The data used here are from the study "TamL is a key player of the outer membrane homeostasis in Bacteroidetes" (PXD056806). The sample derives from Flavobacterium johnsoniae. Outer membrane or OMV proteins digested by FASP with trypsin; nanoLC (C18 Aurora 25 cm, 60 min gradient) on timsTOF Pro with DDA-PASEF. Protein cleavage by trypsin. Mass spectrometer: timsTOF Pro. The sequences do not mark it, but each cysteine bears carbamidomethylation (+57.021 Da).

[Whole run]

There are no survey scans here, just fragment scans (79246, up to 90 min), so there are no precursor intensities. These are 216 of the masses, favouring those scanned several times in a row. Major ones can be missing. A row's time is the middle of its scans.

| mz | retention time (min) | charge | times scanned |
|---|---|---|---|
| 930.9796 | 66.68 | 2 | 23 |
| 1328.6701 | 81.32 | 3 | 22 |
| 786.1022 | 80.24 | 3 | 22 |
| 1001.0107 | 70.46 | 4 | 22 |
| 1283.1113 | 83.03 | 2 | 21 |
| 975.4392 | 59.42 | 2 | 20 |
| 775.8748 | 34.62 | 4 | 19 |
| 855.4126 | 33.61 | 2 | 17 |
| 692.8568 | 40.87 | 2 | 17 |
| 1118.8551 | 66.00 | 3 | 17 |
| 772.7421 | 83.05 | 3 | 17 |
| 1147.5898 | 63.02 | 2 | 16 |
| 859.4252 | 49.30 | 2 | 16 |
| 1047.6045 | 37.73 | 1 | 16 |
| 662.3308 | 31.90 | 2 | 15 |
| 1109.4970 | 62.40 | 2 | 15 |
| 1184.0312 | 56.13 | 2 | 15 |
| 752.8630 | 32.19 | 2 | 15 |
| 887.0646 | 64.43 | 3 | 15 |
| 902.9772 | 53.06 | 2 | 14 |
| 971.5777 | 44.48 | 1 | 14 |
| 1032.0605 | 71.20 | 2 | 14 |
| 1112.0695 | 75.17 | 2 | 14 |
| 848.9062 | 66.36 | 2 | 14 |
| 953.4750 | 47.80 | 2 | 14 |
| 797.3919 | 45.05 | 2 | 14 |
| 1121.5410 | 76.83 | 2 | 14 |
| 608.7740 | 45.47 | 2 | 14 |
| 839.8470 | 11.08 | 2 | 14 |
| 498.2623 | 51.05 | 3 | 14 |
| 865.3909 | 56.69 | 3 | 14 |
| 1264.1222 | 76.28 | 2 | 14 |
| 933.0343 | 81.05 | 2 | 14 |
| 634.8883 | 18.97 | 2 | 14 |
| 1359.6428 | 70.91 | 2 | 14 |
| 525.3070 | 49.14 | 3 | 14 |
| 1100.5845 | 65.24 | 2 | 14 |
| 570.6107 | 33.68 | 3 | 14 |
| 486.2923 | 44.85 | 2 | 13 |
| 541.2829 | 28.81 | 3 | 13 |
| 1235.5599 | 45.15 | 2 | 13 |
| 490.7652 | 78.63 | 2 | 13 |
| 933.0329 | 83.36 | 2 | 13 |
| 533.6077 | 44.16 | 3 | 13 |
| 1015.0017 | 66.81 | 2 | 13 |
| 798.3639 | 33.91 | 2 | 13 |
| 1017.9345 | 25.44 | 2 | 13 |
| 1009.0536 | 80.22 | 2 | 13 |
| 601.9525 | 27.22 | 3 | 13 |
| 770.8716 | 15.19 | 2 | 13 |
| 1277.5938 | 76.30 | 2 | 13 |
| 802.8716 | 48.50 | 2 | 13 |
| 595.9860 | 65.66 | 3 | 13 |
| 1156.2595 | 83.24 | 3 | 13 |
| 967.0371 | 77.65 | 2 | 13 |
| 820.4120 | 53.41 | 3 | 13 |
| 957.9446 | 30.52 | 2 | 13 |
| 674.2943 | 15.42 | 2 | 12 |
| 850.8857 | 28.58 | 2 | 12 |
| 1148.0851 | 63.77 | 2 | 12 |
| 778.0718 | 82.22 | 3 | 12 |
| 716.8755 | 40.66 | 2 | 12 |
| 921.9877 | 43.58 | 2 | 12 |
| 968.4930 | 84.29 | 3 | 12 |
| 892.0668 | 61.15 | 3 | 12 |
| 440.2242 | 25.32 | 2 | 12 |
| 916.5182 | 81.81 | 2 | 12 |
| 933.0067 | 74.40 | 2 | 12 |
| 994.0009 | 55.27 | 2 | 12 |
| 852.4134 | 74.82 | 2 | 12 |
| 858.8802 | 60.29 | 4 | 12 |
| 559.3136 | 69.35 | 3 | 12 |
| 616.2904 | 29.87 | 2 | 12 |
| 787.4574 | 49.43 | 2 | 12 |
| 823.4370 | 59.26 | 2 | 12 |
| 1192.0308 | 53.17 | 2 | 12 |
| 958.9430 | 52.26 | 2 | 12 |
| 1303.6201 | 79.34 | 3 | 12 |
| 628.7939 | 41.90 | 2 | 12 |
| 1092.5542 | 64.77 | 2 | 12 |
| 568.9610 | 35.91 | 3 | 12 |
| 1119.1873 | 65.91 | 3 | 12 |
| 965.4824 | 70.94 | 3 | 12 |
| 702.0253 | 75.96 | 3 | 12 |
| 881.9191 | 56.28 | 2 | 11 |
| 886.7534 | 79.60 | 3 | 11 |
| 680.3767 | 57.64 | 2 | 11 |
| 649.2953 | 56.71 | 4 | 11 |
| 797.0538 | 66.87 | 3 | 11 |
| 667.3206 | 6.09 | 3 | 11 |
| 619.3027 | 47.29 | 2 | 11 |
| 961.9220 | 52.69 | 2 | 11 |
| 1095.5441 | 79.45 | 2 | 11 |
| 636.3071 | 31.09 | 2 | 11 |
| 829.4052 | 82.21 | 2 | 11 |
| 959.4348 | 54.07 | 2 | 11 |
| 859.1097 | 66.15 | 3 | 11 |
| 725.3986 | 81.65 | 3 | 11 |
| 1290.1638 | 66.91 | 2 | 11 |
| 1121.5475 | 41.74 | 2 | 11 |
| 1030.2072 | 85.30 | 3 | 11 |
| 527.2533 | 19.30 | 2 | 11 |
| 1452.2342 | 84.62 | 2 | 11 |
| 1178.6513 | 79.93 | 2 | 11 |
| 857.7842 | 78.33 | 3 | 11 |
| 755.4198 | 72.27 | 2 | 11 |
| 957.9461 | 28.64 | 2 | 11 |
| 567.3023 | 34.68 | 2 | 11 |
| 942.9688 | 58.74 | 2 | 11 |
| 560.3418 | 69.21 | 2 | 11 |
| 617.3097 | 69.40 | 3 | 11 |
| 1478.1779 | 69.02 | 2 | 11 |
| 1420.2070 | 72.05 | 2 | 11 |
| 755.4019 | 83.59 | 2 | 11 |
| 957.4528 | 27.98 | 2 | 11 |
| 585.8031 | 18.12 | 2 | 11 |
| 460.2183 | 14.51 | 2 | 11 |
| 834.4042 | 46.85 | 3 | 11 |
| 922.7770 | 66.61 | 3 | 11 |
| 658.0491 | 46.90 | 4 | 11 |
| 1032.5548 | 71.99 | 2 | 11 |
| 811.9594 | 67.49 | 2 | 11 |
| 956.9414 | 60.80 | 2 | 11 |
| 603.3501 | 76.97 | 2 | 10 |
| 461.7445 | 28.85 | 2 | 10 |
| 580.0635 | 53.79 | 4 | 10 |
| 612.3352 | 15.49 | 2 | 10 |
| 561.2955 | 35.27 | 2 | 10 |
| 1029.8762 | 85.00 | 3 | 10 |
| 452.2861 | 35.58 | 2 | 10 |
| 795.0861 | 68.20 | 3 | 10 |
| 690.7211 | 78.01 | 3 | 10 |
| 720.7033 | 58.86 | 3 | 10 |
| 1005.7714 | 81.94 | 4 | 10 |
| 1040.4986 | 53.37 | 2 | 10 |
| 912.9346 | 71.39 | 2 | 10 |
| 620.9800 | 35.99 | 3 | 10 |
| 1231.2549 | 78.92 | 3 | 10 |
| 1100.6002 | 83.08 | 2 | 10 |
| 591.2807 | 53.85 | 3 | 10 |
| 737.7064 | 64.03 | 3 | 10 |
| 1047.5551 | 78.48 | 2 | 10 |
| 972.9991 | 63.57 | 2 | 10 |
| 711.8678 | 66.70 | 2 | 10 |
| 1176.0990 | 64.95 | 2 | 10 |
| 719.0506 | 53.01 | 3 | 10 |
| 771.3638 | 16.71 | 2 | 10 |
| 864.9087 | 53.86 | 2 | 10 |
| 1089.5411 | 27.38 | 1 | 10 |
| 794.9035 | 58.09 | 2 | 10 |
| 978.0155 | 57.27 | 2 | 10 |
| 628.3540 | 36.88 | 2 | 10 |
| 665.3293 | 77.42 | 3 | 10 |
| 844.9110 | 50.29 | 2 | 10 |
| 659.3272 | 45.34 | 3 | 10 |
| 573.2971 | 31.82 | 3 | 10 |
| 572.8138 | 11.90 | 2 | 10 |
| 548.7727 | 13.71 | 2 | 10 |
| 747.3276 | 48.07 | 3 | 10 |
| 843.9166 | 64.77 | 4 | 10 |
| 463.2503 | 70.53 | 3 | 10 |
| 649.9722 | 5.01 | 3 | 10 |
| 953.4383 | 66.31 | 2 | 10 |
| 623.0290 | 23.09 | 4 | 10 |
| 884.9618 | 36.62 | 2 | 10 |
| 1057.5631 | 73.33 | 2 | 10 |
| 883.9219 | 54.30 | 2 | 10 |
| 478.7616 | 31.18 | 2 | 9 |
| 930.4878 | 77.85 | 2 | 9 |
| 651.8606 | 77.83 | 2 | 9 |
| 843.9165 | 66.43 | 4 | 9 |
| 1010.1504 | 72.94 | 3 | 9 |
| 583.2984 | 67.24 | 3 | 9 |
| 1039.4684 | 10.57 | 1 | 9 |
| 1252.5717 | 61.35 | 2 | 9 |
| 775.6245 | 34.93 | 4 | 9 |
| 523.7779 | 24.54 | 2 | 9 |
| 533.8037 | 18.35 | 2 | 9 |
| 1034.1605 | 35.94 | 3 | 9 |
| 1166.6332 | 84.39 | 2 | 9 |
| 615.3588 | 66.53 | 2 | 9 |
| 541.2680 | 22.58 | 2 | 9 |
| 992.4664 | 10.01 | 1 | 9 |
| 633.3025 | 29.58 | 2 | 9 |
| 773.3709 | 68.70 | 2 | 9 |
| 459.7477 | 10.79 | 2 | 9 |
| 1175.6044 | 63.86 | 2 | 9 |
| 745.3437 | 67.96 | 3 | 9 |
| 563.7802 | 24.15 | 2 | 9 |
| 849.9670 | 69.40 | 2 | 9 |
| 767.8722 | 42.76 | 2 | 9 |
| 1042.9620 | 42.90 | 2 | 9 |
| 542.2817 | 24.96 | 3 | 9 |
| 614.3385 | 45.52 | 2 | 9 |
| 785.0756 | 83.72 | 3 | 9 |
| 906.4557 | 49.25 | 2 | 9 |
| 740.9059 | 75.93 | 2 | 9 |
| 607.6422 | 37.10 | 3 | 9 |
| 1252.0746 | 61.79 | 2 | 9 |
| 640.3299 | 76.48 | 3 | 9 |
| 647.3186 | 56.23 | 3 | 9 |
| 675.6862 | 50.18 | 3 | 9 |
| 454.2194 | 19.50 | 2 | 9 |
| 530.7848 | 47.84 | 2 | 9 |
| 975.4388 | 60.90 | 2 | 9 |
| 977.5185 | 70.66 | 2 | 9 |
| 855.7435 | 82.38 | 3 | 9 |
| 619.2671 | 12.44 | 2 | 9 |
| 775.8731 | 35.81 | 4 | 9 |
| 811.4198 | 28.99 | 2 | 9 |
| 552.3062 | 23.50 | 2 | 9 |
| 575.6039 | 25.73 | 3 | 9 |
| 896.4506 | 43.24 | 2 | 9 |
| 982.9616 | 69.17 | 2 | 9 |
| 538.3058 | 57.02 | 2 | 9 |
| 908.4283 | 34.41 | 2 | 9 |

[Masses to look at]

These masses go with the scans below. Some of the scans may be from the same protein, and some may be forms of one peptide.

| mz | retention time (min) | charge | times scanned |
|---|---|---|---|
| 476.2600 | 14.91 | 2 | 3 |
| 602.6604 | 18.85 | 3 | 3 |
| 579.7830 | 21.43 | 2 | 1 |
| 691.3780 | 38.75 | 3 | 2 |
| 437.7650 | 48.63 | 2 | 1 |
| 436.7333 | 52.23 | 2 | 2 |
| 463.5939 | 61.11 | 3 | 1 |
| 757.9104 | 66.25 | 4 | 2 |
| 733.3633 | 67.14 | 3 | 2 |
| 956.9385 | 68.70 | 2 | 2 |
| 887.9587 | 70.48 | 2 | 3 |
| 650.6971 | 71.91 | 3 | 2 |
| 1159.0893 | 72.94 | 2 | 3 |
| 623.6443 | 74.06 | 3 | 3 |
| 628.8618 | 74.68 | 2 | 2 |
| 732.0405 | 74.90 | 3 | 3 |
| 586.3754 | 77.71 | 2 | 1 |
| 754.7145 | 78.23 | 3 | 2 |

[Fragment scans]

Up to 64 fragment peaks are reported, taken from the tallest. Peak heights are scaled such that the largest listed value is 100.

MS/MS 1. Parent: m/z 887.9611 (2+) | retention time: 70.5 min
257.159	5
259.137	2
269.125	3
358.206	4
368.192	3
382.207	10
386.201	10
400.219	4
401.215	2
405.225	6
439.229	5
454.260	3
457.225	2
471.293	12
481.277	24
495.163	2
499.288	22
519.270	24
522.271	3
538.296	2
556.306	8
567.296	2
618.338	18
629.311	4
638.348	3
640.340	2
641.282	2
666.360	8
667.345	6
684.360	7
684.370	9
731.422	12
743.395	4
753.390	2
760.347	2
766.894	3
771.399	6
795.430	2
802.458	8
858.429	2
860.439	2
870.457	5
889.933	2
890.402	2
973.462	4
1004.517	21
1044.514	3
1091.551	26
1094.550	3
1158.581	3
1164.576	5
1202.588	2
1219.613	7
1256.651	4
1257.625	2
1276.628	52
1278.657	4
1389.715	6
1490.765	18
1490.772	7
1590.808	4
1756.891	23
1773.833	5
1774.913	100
Annotation: y3 +MVR at 405.23; y4 +N at 519.27; y5 +V at 618.34; y6 +L at 731.42; y7 +A at 802.46; y9 +SD at 1004.52; y10 +S at 1091.55; y11 +Q at 1219.61; y12 +G at 1276.63; y13 +L at 1389.72; y14 +T at 1490.77; y15(2+) +V at 795.43; b5 at 386.20; b6 +L at 499.29; b7 +G at 556.31; b8 +Q at 684.37; b9 +S at 771.40; b10 +S at 858.43; b11 +D at 973.46; b12 +A at 1044.51; b14 +LV at 1256.65; y2-17 at 257.16; y11-17 at 1202.59; b5-18 at 368.19; b6-18 at 481.28; b7-18 at 538.30; b8-18 at 666.36; b8-17 at 667.35; b9-18 at 753.39; a5 at 358.21; a6 at 471.29; parent at 1774.91; internal-TLGQ at 400.22
Best match: GGAVTLGQSSDALVNMVR
Confidence: firm
Source protein: RagB/SusD domain protein (Fjoh_3126, A5FF76)

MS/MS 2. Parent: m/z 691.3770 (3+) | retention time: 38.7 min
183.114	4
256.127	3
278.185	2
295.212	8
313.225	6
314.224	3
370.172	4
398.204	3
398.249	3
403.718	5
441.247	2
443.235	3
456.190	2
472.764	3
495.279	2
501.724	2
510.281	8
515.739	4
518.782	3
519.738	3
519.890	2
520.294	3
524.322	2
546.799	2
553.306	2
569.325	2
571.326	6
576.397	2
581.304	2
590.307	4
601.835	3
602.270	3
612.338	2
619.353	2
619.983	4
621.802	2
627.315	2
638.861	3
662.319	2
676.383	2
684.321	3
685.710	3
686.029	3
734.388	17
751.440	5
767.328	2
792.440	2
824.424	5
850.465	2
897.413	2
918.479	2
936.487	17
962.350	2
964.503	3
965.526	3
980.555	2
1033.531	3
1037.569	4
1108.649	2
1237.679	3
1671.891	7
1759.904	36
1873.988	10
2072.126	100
Annotation: y5 at 571.33; y6 +Y at 734.39; y8 +TT at 936.49; y10(2+) +GV at 546.80; y11(2+) +S at 590.31; y17 at 1759.90; b3 +KAI at 313.23; b5 +PN at 524.32; b7 +LN at 751.44; b10 +AAS at 980.56; b11 +G at 1037.57; b13 +VT at 1237.68; b13(2+) at 619.35; y8-18 at 918.48; y11-18(2+) at 581.30; b2-17 at 183.11; b3-18 at 295.21; b11-18(2+) at 510.28; parent-17(3+) at 685.71; parent at 2072.13
Best match: KAIPNLNAASGVTTYGRPNK
Confidence: firm
Source protein: RagB/SusD domain protein (Fjoh_3126, A5FF76)

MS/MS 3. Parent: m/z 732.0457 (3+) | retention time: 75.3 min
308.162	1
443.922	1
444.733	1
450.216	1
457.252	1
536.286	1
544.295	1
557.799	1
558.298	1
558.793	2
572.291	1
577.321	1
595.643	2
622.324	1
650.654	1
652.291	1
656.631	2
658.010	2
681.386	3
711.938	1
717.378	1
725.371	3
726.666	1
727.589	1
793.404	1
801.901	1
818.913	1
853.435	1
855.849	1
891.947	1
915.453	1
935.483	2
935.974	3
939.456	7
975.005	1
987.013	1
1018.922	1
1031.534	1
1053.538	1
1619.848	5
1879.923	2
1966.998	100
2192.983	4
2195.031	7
Annotation: y8 at 939.46; y14 at 1619.85; y15(2+) +Y at 891.95; y16(2+) +S at 935.48; y17 +P at 1967.00; b8 at 915.45; y14-17(2+) at 801.90; y17-18(2+) at 975.01; y18-18(2+) at 1031.53; b3-17 at 308.16; b17-18(2+) at 987.01
Best match: NIPSYPDKNLISQMIFEGK
Confidence: good
Source protein: GldB (gldB, Q9WWY2)

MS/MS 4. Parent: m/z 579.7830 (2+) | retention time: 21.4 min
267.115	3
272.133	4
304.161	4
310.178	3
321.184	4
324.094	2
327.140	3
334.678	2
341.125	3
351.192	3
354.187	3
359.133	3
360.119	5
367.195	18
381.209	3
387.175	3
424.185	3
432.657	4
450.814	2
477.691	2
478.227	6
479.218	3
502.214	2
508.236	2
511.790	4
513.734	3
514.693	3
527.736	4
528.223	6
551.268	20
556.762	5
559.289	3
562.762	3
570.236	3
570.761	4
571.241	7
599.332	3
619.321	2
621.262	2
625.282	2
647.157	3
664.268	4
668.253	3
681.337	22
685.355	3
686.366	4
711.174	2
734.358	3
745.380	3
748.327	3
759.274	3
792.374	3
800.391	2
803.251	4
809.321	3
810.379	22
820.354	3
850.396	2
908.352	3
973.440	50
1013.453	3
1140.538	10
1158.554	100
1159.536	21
Annotation: y2 +YK at 310.18; y3 +G at 367.20; y6 +GAW at 681.34; y7 +E at 810.38; y8 +Y at 973.44; y9(2+) +K at 551.27; b4 at 478.23; b7 +GAW at 792.37; parent at 1158.55
Best match: GKYEGAWGYK
Confidence: firm
Source protein: RagB/SusD domain protein (Fjoh_3126, A5FF76)

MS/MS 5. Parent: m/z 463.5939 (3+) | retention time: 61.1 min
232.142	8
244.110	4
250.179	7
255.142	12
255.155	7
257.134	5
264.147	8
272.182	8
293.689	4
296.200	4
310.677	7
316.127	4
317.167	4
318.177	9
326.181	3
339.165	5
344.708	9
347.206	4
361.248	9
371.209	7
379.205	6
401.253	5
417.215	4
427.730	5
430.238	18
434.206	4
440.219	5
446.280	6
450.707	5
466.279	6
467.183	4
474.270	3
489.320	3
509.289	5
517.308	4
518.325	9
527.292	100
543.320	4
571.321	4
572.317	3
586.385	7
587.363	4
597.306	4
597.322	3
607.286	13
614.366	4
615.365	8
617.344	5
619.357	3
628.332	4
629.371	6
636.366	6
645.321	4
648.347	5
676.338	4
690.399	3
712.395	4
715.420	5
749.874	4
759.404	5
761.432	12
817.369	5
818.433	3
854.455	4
Annotation: y4 at 430.24; y5 +P at 527.29; y5(2+) at 264.15; y6 +T at 628.33; b3 +AKF at 347.21; b5 +GL at 517.31; b6 +P at 614.37; b7 +F at 761.43; y2-17 at 255.14; y3-17 at 326.18; y5-18 at 509.29; y7-18(2+) at 379.21; y8-18 at 854.46; y8-18(2+) at 427.73; internal-FGL at 318.18
Best match: AKFGLPFTPSAPR
Confidence: firm
Source protein: RagB/SusD domain protein (Fjoh_3126, A5FF76)

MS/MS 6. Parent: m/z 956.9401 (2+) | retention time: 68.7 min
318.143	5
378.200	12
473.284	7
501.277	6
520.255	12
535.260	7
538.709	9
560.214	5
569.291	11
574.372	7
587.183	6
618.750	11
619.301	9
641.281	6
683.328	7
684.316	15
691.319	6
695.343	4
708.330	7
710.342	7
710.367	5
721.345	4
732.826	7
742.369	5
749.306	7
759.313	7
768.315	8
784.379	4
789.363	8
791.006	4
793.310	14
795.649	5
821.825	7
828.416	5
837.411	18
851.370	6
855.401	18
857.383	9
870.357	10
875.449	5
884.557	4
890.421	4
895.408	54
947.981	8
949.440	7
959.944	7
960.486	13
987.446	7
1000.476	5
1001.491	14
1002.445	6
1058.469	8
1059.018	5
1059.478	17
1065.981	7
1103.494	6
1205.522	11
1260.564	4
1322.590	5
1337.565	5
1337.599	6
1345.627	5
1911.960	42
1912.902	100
Annotation: y5 at 569.29; y6 +N[Deamidated] at 684.32; y8 +PN at 895.41; y9 +Y at 1058.47; y10 +F at 1205.52; y12(2+) +QM at 732.83; y13(2+) +L at 789.36; b6 at 708.33; b7 +F at 855.40; b3-18 at 318.14; b6-17 at 691.32; b7-18 at 837.41; b8-18 at 1000.48; internal-TYL at 378.20; internal-LQMF at 520.26
Best match: ATYLQMFYPNN[Deamidated]GPHMK
Confidence: tentative
Close rivals: ATYLQMFYPN[Deamidated]NGPHMK (speculative)
Source protein: RagB/SusD domain protein (Fjoh_3126, A5FF76)

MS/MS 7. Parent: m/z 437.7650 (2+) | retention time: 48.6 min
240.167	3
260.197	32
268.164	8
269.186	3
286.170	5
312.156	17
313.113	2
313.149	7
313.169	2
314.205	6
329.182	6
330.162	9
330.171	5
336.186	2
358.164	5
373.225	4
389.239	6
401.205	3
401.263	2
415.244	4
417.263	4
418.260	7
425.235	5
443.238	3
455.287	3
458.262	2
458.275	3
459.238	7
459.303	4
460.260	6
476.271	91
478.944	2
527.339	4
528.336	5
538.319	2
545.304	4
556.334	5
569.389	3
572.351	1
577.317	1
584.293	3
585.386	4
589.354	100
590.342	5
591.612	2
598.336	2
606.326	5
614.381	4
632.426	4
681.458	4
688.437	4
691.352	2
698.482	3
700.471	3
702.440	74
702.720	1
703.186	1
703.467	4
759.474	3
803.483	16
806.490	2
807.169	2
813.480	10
Annotation: y2 +LK at 260.20; y3 +E at 389.24; y4 +S at 476.27; y5 +I at 589.35; y6 +L at 702.44; y7 +T at 803.48; y4-18 at 458.26; b3-18 at 268.16; internal-LIS at 314.21
Best match: ATLISELK
Confidence: firm
Source protein: RagB/SusD domain protein (Fjoh_3126, A5FF76)

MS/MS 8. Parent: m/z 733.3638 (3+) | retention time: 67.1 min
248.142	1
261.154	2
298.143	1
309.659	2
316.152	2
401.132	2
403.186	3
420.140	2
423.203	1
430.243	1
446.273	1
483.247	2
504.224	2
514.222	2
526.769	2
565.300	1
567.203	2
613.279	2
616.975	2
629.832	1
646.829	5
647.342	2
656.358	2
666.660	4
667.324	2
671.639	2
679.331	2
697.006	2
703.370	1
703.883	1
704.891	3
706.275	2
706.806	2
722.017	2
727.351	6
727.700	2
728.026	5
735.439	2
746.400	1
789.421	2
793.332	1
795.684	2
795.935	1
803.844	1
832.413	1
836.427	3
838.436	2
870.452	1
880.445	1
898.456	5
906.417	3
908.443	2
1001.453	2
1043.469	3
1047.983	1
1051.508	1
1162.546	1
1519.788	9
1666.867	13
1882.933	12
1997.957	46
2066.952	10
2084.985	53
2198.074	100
Annotation: y2 +NK at 261.15; y4 +KG at 446.27; y6(2+) +GD at 309.66; y8 +FA at 836.43; y10 +SQ at 1051.51; y12(2+) +LQ at 646.83; y13(2+) +I at 703.37; y14 +N at 1519.79; y15 +F at 1666.87; y16(2+) +E at 898.46; y17 +S at 1882.93; y18 +D at 1997.96; y18(3+) at 666.66; y19 +S at 2084.99; b3 +ISD at 316.15; b4 +S at 403.19; b7 +EFN at 793.33; b8 +I at 906.42; y11-17 at 1162.55; y19-18 at 2066.95; b3-18 at 298.14; b5-18 at 514.22; parent-18(3+) at 727.35; parent-17(3+) at 727.70; parent at 2198.07
Best match: ISDSEFNILQSQFAGDKGNK
Confidence: firm
Source protein: Translation initiation factor IF-2 (infB, A5FJF9)

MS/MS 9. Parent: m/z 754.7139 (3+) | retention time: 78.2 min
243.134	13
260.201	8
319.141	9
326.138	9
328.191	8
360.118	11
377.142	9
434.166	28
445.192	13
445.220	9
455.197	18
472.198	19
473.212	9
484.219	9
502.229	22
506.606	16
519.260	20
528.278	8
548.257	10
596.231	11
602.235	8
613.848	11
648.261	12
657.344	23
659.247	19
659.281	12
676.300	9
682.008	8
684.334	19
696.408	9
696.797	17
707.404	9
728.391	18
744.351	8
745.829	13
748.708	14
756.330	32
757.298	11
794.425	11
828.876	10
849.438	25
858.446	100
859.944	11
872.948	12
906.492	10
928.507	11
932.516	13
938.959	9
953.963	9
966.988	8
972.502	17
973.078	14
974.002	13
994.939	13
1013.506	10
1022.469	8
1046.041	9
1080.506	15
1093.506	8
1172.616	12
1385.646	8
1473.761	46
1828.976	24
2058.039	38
Annotation: y2 +IK at 260.20; y6 at 696.41; y10 at 1172.62; y13 +SDV at 1473.76; y15(2+) +EI at 858.45; y16 +I at 1828.98; y17(2+) +D at 972.50; y18 +N at 2058.04; b3 +GFN at 319.14; b4 +D at 434.17; b6 +IE at 676.30; y13-18(2+) at 728.39; y15-18(2+) at 849.44; y16-17(2+) at 906.49; b13-18 at 1385.65; parent-18(3+) at 748.71; internal-EISD at 445.19
Best match: GFNDIEISDVIEAYHEVAIK
Confidence: good
Source protein: Translation initiation factor IF-2 (infB, A5FJF9)

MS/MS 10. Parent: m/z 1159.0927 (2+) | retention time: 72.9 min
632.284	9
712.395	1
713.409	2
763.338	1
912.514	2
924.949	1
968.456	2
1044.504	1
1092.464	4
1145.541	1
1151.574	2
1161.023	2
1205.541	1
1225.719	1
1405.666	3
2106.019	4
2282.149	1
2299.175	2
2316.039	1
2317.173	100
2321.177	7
Annotation: y6 at 632.28; y7 +M at 763.34; y10 +NQS at 1092.46; y11 +L at 1205.54; y13 +SI at 1405.67; b7 at 712.40; b9 +SI at 912.51; b12 +SIL at 1225.72; y20-17(2+) at 1044.50; parent at 2317.17
Best match: VIGLSNQSISILNQSMPEGSDK
Confidence: good
Source protein: RagB/SusD domain protein (Fjoh_3126, A5FF76)

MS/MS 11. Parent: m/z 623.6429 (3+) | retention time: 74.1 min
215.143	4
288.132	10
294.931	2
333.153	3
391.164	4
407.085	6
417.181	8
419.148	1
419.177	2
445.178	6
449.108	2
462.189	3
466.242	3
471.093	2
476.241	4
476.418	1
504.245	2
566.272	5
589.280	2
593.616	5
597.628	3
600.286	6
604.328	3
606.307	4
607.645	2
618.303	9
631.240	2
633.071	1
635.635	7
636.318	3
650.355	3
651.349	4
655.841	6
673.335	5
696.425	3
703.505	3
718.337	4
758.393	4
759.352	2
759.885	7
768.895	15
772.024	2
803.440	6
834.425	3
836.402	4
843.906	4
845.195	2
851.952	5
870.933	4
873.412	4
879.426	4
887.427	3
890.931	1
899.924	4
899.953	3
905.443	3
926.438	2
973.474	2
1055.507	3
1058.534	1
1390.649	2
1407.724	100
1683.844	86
Annotation: y5 at 650.36; y8 +EEF at 1055.51; y9(2+) +R at 606.31; y10(2+) +V at 655.84; y11 +P at 1407.72; y12(2+) +E at 768.90; y13 +F at 1683.84; b3 +ANF at 333.15; y12-18(2+) at 759.89; y14-17(2+) at 890.93; b4-17 at 445.18; b8-17 at 926.44; internal-NFE at 391.16; internal-FNEL at 504.25
Best match: ANFEPVREEFNELFK
Confidence: firm
Source protein: GldB (gldB, Q9WWY2)

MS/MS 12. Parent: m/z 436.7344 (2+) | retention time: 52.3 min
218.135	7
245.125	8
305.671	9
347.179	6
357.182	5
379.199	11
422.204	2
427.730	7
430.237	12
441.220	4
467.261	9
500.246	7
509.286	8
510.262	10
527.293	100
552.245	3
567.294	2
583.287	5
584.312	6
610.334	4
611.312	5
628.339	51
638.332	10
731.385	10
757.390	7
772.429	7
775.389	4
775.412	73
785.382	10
Relative to scan 5, the neutral mass is about 516.31 Da lighter. The peaks in common include that scan's y4, y5 and y6. Shifted by that mass: scan 5's b7 to 245.13 (b2 here).
Annotation: y4 at 430.24; y5 +P at 527.29; y6 +T at 628.34; y7 +F at 775.41; b2 +PF at 245.13; y5-18 at 509.29; y5-17 at 510.26; y6-18 at 610.33; y6-17 at 611.31; y6-18(2+) at 305.67; y7-18 at 757.39; y7-18(2+) at 379.20; b6-18 at 583.29; parent-18(2+) at 427.73
Best match: PFTPSAPR
Confidence: firm
Source protein: RagB/SusD domain protein (Fjoh_3126, A5FF76)

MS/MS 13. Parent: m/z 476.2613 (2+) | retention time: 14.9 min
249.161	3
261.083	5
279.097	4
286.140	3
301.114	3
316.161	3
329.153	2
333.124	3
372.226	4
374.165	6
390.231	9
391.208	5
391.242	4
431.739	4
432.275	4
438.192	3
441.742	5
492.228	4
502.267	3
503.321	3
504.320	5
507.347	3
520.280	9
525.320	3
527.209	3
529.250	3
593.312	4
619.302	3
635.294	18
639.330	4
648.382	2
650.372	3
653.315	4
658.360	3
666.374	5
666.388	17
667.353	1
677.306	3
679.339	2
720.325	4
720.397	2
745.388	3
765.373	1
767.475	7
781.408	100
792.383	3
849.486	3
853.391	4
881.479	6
Annotation: y3 +KDK at 390.23; y4 +L at 503.32; y5 +Y at 666.39; y6 +D at 781.41; y6(2+) at 391.21; b3 +AVD at 286.14; y3-18 at 372.23; y5-18 at 648.38; y7-18(2+) at 431.74; internal-DY at 279.10; internal-DYLK at 520.28
Best match: AVDYLKDK
Confidence: firm
Source protein: Translation initiation factor IF-2 (infB, A5FJF9)

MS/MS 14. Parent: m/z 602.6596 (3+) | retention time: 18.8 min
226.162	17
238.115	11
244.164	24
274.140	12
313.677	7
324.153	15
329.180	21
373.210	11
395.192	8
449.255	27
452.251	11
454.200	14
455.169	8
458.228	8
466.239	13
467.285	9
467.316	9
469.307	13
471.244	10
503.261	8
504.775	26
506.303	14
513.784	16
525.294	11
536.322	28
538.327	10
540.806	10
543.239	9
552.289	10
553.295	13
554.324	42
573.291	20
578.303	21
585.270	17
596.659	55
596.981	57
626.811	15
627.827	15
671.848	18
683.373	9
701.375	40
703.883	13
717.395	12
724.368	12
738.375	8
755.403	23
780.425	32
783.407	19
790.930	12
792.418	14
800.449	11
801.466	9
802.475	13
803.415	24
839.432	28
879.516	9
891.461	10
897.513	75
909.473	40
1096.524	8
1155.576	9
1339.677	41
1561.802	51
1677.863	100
Annotation: y2 +PK at 244.16; y3 +E at 373.21; y5 +AE at 573.29; y6 +K at 701.38; y7 +V at 800.45; y8 +P at 897.51; y8(2+) at 449.26; y9(2+) +E at 513.78; y10 +E at 1155.58; y10(2+) at 578.30; y12 +SP at 1339.68; y14(2+) +AV at 755.40; y16 +PA at 1677.86; y16(2+) at 839.43; b6 at 554.32; b8 +PE at 780.43; b9 +E at 909.47; b11(2+) +PV at 553.30; b14(2+) +KAE at 717.40; y6-18 at 683.37; y9-18(2+) at 504.78; b6-18 at 536.32; b9-18 at 891.46; parent-18(3+) at 596.66; parent-17(3+) at 596.98; internal-KAE at 329.18; internal-KAEE at 458.23
Best match: KPAAVSPEEPVKAEEPK
Confidence: firm
Source protein: Translation initiation factor IF-2 (infB, A5FJF9)

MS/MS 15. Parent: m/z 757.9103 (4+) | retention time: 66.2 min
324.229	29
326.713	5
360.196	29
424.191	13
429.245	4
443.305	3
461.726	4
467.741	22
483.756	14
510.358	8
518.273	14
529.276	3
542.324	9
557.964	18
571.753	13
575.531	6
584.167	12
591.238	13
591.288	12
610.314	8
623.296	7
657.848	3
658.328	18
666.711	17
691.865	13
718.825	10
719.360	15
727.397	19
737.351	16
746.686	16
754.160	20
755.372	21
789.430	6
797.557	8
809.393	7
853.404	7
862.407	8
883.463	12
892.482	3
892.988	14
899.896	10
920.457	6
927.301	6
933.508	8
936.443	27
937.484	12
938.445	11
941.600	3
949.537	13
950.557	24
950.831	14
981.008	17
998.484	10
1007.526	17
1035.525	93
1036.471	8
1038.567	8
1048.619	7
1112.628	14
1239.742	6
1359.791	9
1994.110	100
Annotation: y6 at 658.33; y7 +P at 755.37; y8 +K at 883.46; y9 +D at 998.48; y16(2+) at 892.48; y18 +PI at 1994.11; b7 at 737.35; b10 +AAG at 936.44; b11 +V at 1035.53; b11(2+) at 518.27; y19-17(2+) at 1038.57; b6-18 at 591.29; b7-18 at 719.36; b9-17 at 862.41; a11 at 1007.53; internal-PII at 324.23; internal-SHAQ at 424.19
Best match: EAISHAQAAGVPIIFAINKVDKPNANPDK
Confidence: good
Source protein: Translation initiation factor IF-2 (infB, A5FJF9)

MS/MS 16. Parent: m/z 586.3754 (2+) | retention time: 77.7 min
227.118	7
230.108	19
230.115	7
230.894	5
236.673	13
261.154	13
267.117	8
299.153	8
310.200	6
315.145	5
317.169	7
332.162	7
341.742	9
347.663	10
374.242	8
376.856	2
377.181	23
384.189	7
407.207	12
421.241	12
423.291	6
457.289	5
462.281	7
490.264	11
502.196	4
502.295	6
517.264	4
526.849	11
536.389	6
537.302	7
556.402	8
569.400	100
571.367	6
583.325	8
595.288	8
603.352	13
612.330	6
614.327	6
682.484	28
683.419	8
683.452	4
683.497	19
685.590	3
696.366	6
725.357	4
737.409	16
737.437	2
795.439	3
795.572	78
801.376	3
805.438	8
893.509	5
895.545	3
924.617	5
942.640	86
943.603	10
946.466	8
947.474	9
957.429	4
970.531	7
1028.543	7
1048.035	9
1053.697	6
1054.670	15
Annotation: y5 at 569.40; y6 +L at 682.48; y6(2+) at 341.74; y7 +I at 795.57; y8 +F at 942.64; b2 +TQ at 230.12; b3 +F at 377.18; b4 +I at 490.26; b5 +L at 603.35; b8-17 at 895.55; internal-FIL at 374.24
Best match: TQFILPVIIK
Confidence: good
Source protein: Uncharacterized protein (Fjoh_1381, A5FK49)

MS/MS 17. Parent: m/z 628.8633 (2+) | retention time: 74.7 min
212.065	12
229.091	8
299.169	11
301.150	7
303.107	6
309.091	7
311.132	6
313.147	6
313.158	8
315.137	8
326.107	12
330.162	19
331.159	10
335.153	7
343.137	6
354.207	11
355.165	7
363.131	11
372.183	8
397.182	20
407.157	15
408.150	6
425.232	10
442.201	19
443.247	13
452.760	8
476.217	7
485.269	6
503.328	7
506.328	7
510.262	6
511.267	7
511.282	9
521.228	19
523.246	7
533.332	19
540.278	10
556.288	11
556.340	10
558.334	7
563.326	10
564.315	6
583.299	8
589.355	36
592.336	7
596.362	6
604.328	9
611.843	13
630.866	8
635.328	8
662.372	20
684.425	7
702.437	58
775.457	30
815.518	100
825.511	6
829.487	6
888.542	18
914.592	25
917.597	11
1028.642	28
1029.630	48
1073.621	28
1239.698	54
Annotation: y5 at 589.36; y6 +L at 702.44; y7 +L at 815.52; y8 +V at 914.59; y9 +N at 1028.64; b2 +NN at 229.09; b3 +N at 343.14; b4 +V at 442.20; y6-18 at 684.43; y10-17(2+) at 563.33; b2-17 at 212.07; b3-17 at 326.11; a3 at 315.14; internal-LLSE at 443.25
Best match: NNNVLLSELLK
Confidence: firm
Source protein: GldB (gldB, Q9WWY2)

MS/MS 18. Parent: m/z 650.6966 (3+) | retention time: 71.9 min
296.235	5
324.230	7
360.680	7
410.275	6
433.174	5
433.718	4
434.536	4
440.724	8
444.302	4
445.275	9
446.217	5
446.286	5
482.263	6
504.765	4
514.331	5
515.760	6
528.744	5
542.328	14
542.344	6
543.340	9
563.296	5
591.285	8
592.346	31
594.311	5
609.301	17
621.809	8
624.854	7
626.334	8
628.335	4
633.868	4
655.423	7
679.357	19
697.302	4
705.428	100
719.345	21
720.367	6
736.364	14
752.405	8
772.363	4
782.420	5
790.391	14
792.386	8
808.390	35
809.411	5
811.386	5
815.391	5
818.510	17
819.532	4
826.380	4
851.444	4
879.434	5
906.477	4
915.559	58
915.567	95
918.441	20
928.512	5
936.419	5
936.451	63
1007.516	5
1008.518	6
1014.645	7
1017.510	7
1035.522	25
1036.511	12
Compared with scan 15, the neutral mass is about 1078.54 Da lighter. Recurring here: that scan's b10 and b11. Moved by the same mass: scan 15's y18 to 915.57 (y8 here).
Annotation: y4 at 445.28; y5 +F at 592.35; y6 +I at 705.43; y7 +I at 818.51; y8 +P at 915.57; y9 +V at 1014.65; b6 at 609.30; b8 +QA at 808.39; b9 +A at 879.43; b10 +G at 936.45; b11 +V at 1035.52; b6-18 at 591.29; b7-18 at 719.35; b8-18 at 790.39; b10-18 at 918.44; b11-18 at 1017.51; internal-PII at 324.23
Best match: EAISHAQAAGVPIIFAINK
Confidence: firm
Source protein: Translation initiation factor IF-2 (infB, A5FJF9)

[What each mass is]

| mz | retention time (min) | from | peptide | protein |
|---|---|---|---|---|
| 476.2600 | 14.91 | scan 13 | AVDYLKDK | infB |
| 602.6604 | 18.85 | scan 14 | KPAAVSPEEPVKAEEPK | infB |
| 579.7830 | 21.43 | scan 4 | GKYEGAWGYK | RagB/SusD domain protein (A5FF76) |
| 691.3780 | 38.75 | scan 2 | KAIPNLNAASGVTTYGRPNK | RagB/SusD domain protein (A5FF76) |
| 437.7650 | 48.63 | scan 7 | ATLISELK | RagB/SusD domain protein (A5FF76) |
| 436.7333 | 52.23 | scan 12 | PFTPSAPR | RagB/SusD domain protein (A5FF76) |
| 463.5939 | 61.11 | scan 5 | AKFGLPFTPSAPR | RagB/SusD domain protein (A5FF76) |
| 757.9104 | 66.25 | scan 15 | EAISHAQAAGVPIIFAINKVDKPNANPDK | infB |
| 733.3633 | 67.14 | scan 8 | ISDSEFNILQSQFAGDKGNK | infB |
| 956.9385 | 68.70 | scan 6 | ATYLQMFYPNN[Deamidated]GPHMK (site uncertain) | RagB/SusD domain protein (A5FF76) |
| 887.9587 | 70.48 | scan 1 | GGAVTLGQSSDALVNMVR | RagB/SusD domain protein (A5FF76) |
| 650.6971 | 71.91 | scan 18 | EAISHAQAAGVPIIFAINK | infB |
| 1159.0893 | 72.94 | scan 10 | VIGLSNQSISILNQSMPEGSDK | RagB/SusD domain protein (A5FF76) |
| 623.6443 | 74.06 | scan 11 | ANFEPVREEFNELFK | gldB |
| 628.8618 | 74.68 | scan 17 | NNNVLLSELLK | gldB |
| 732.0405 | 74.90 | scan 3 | NIPSYPDKNLISQMIFEGK | gldB |
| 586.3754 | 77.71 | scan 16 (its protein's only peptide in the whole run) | TQFILPVIIK | Uncharacterized protein (A5FK49) (rests on one peptide) |
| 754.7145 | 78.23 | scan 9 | GFNDIEISDVIEAYHEVAIK | infB |

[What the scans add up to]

- Scans 1, 2, 4, 5, 6, 7, 10 and 12: 8 peptides of RagB/SusD domain protein (Fjoh_3126, A5FF76). These scans cover residues 114-143, 190-209, 254-269, 303-315, 443-460 and 499-508 of its 537 residues.
- Scans 3, 11 and 17: 3 peptides of GldB (gldB, Q9WWY2). These scans cover residues 92-106, 182-200 and 292-302 of its 318 residues.
- Scans 8, 9, 13, 14, 15 and 18: 6 peptides of Translation initiation factor IF-2 (infB, A5FJF9). These scans cover residues 23-30, 42-61, 124-140, 547-575 and 933-952 of its 956 residues.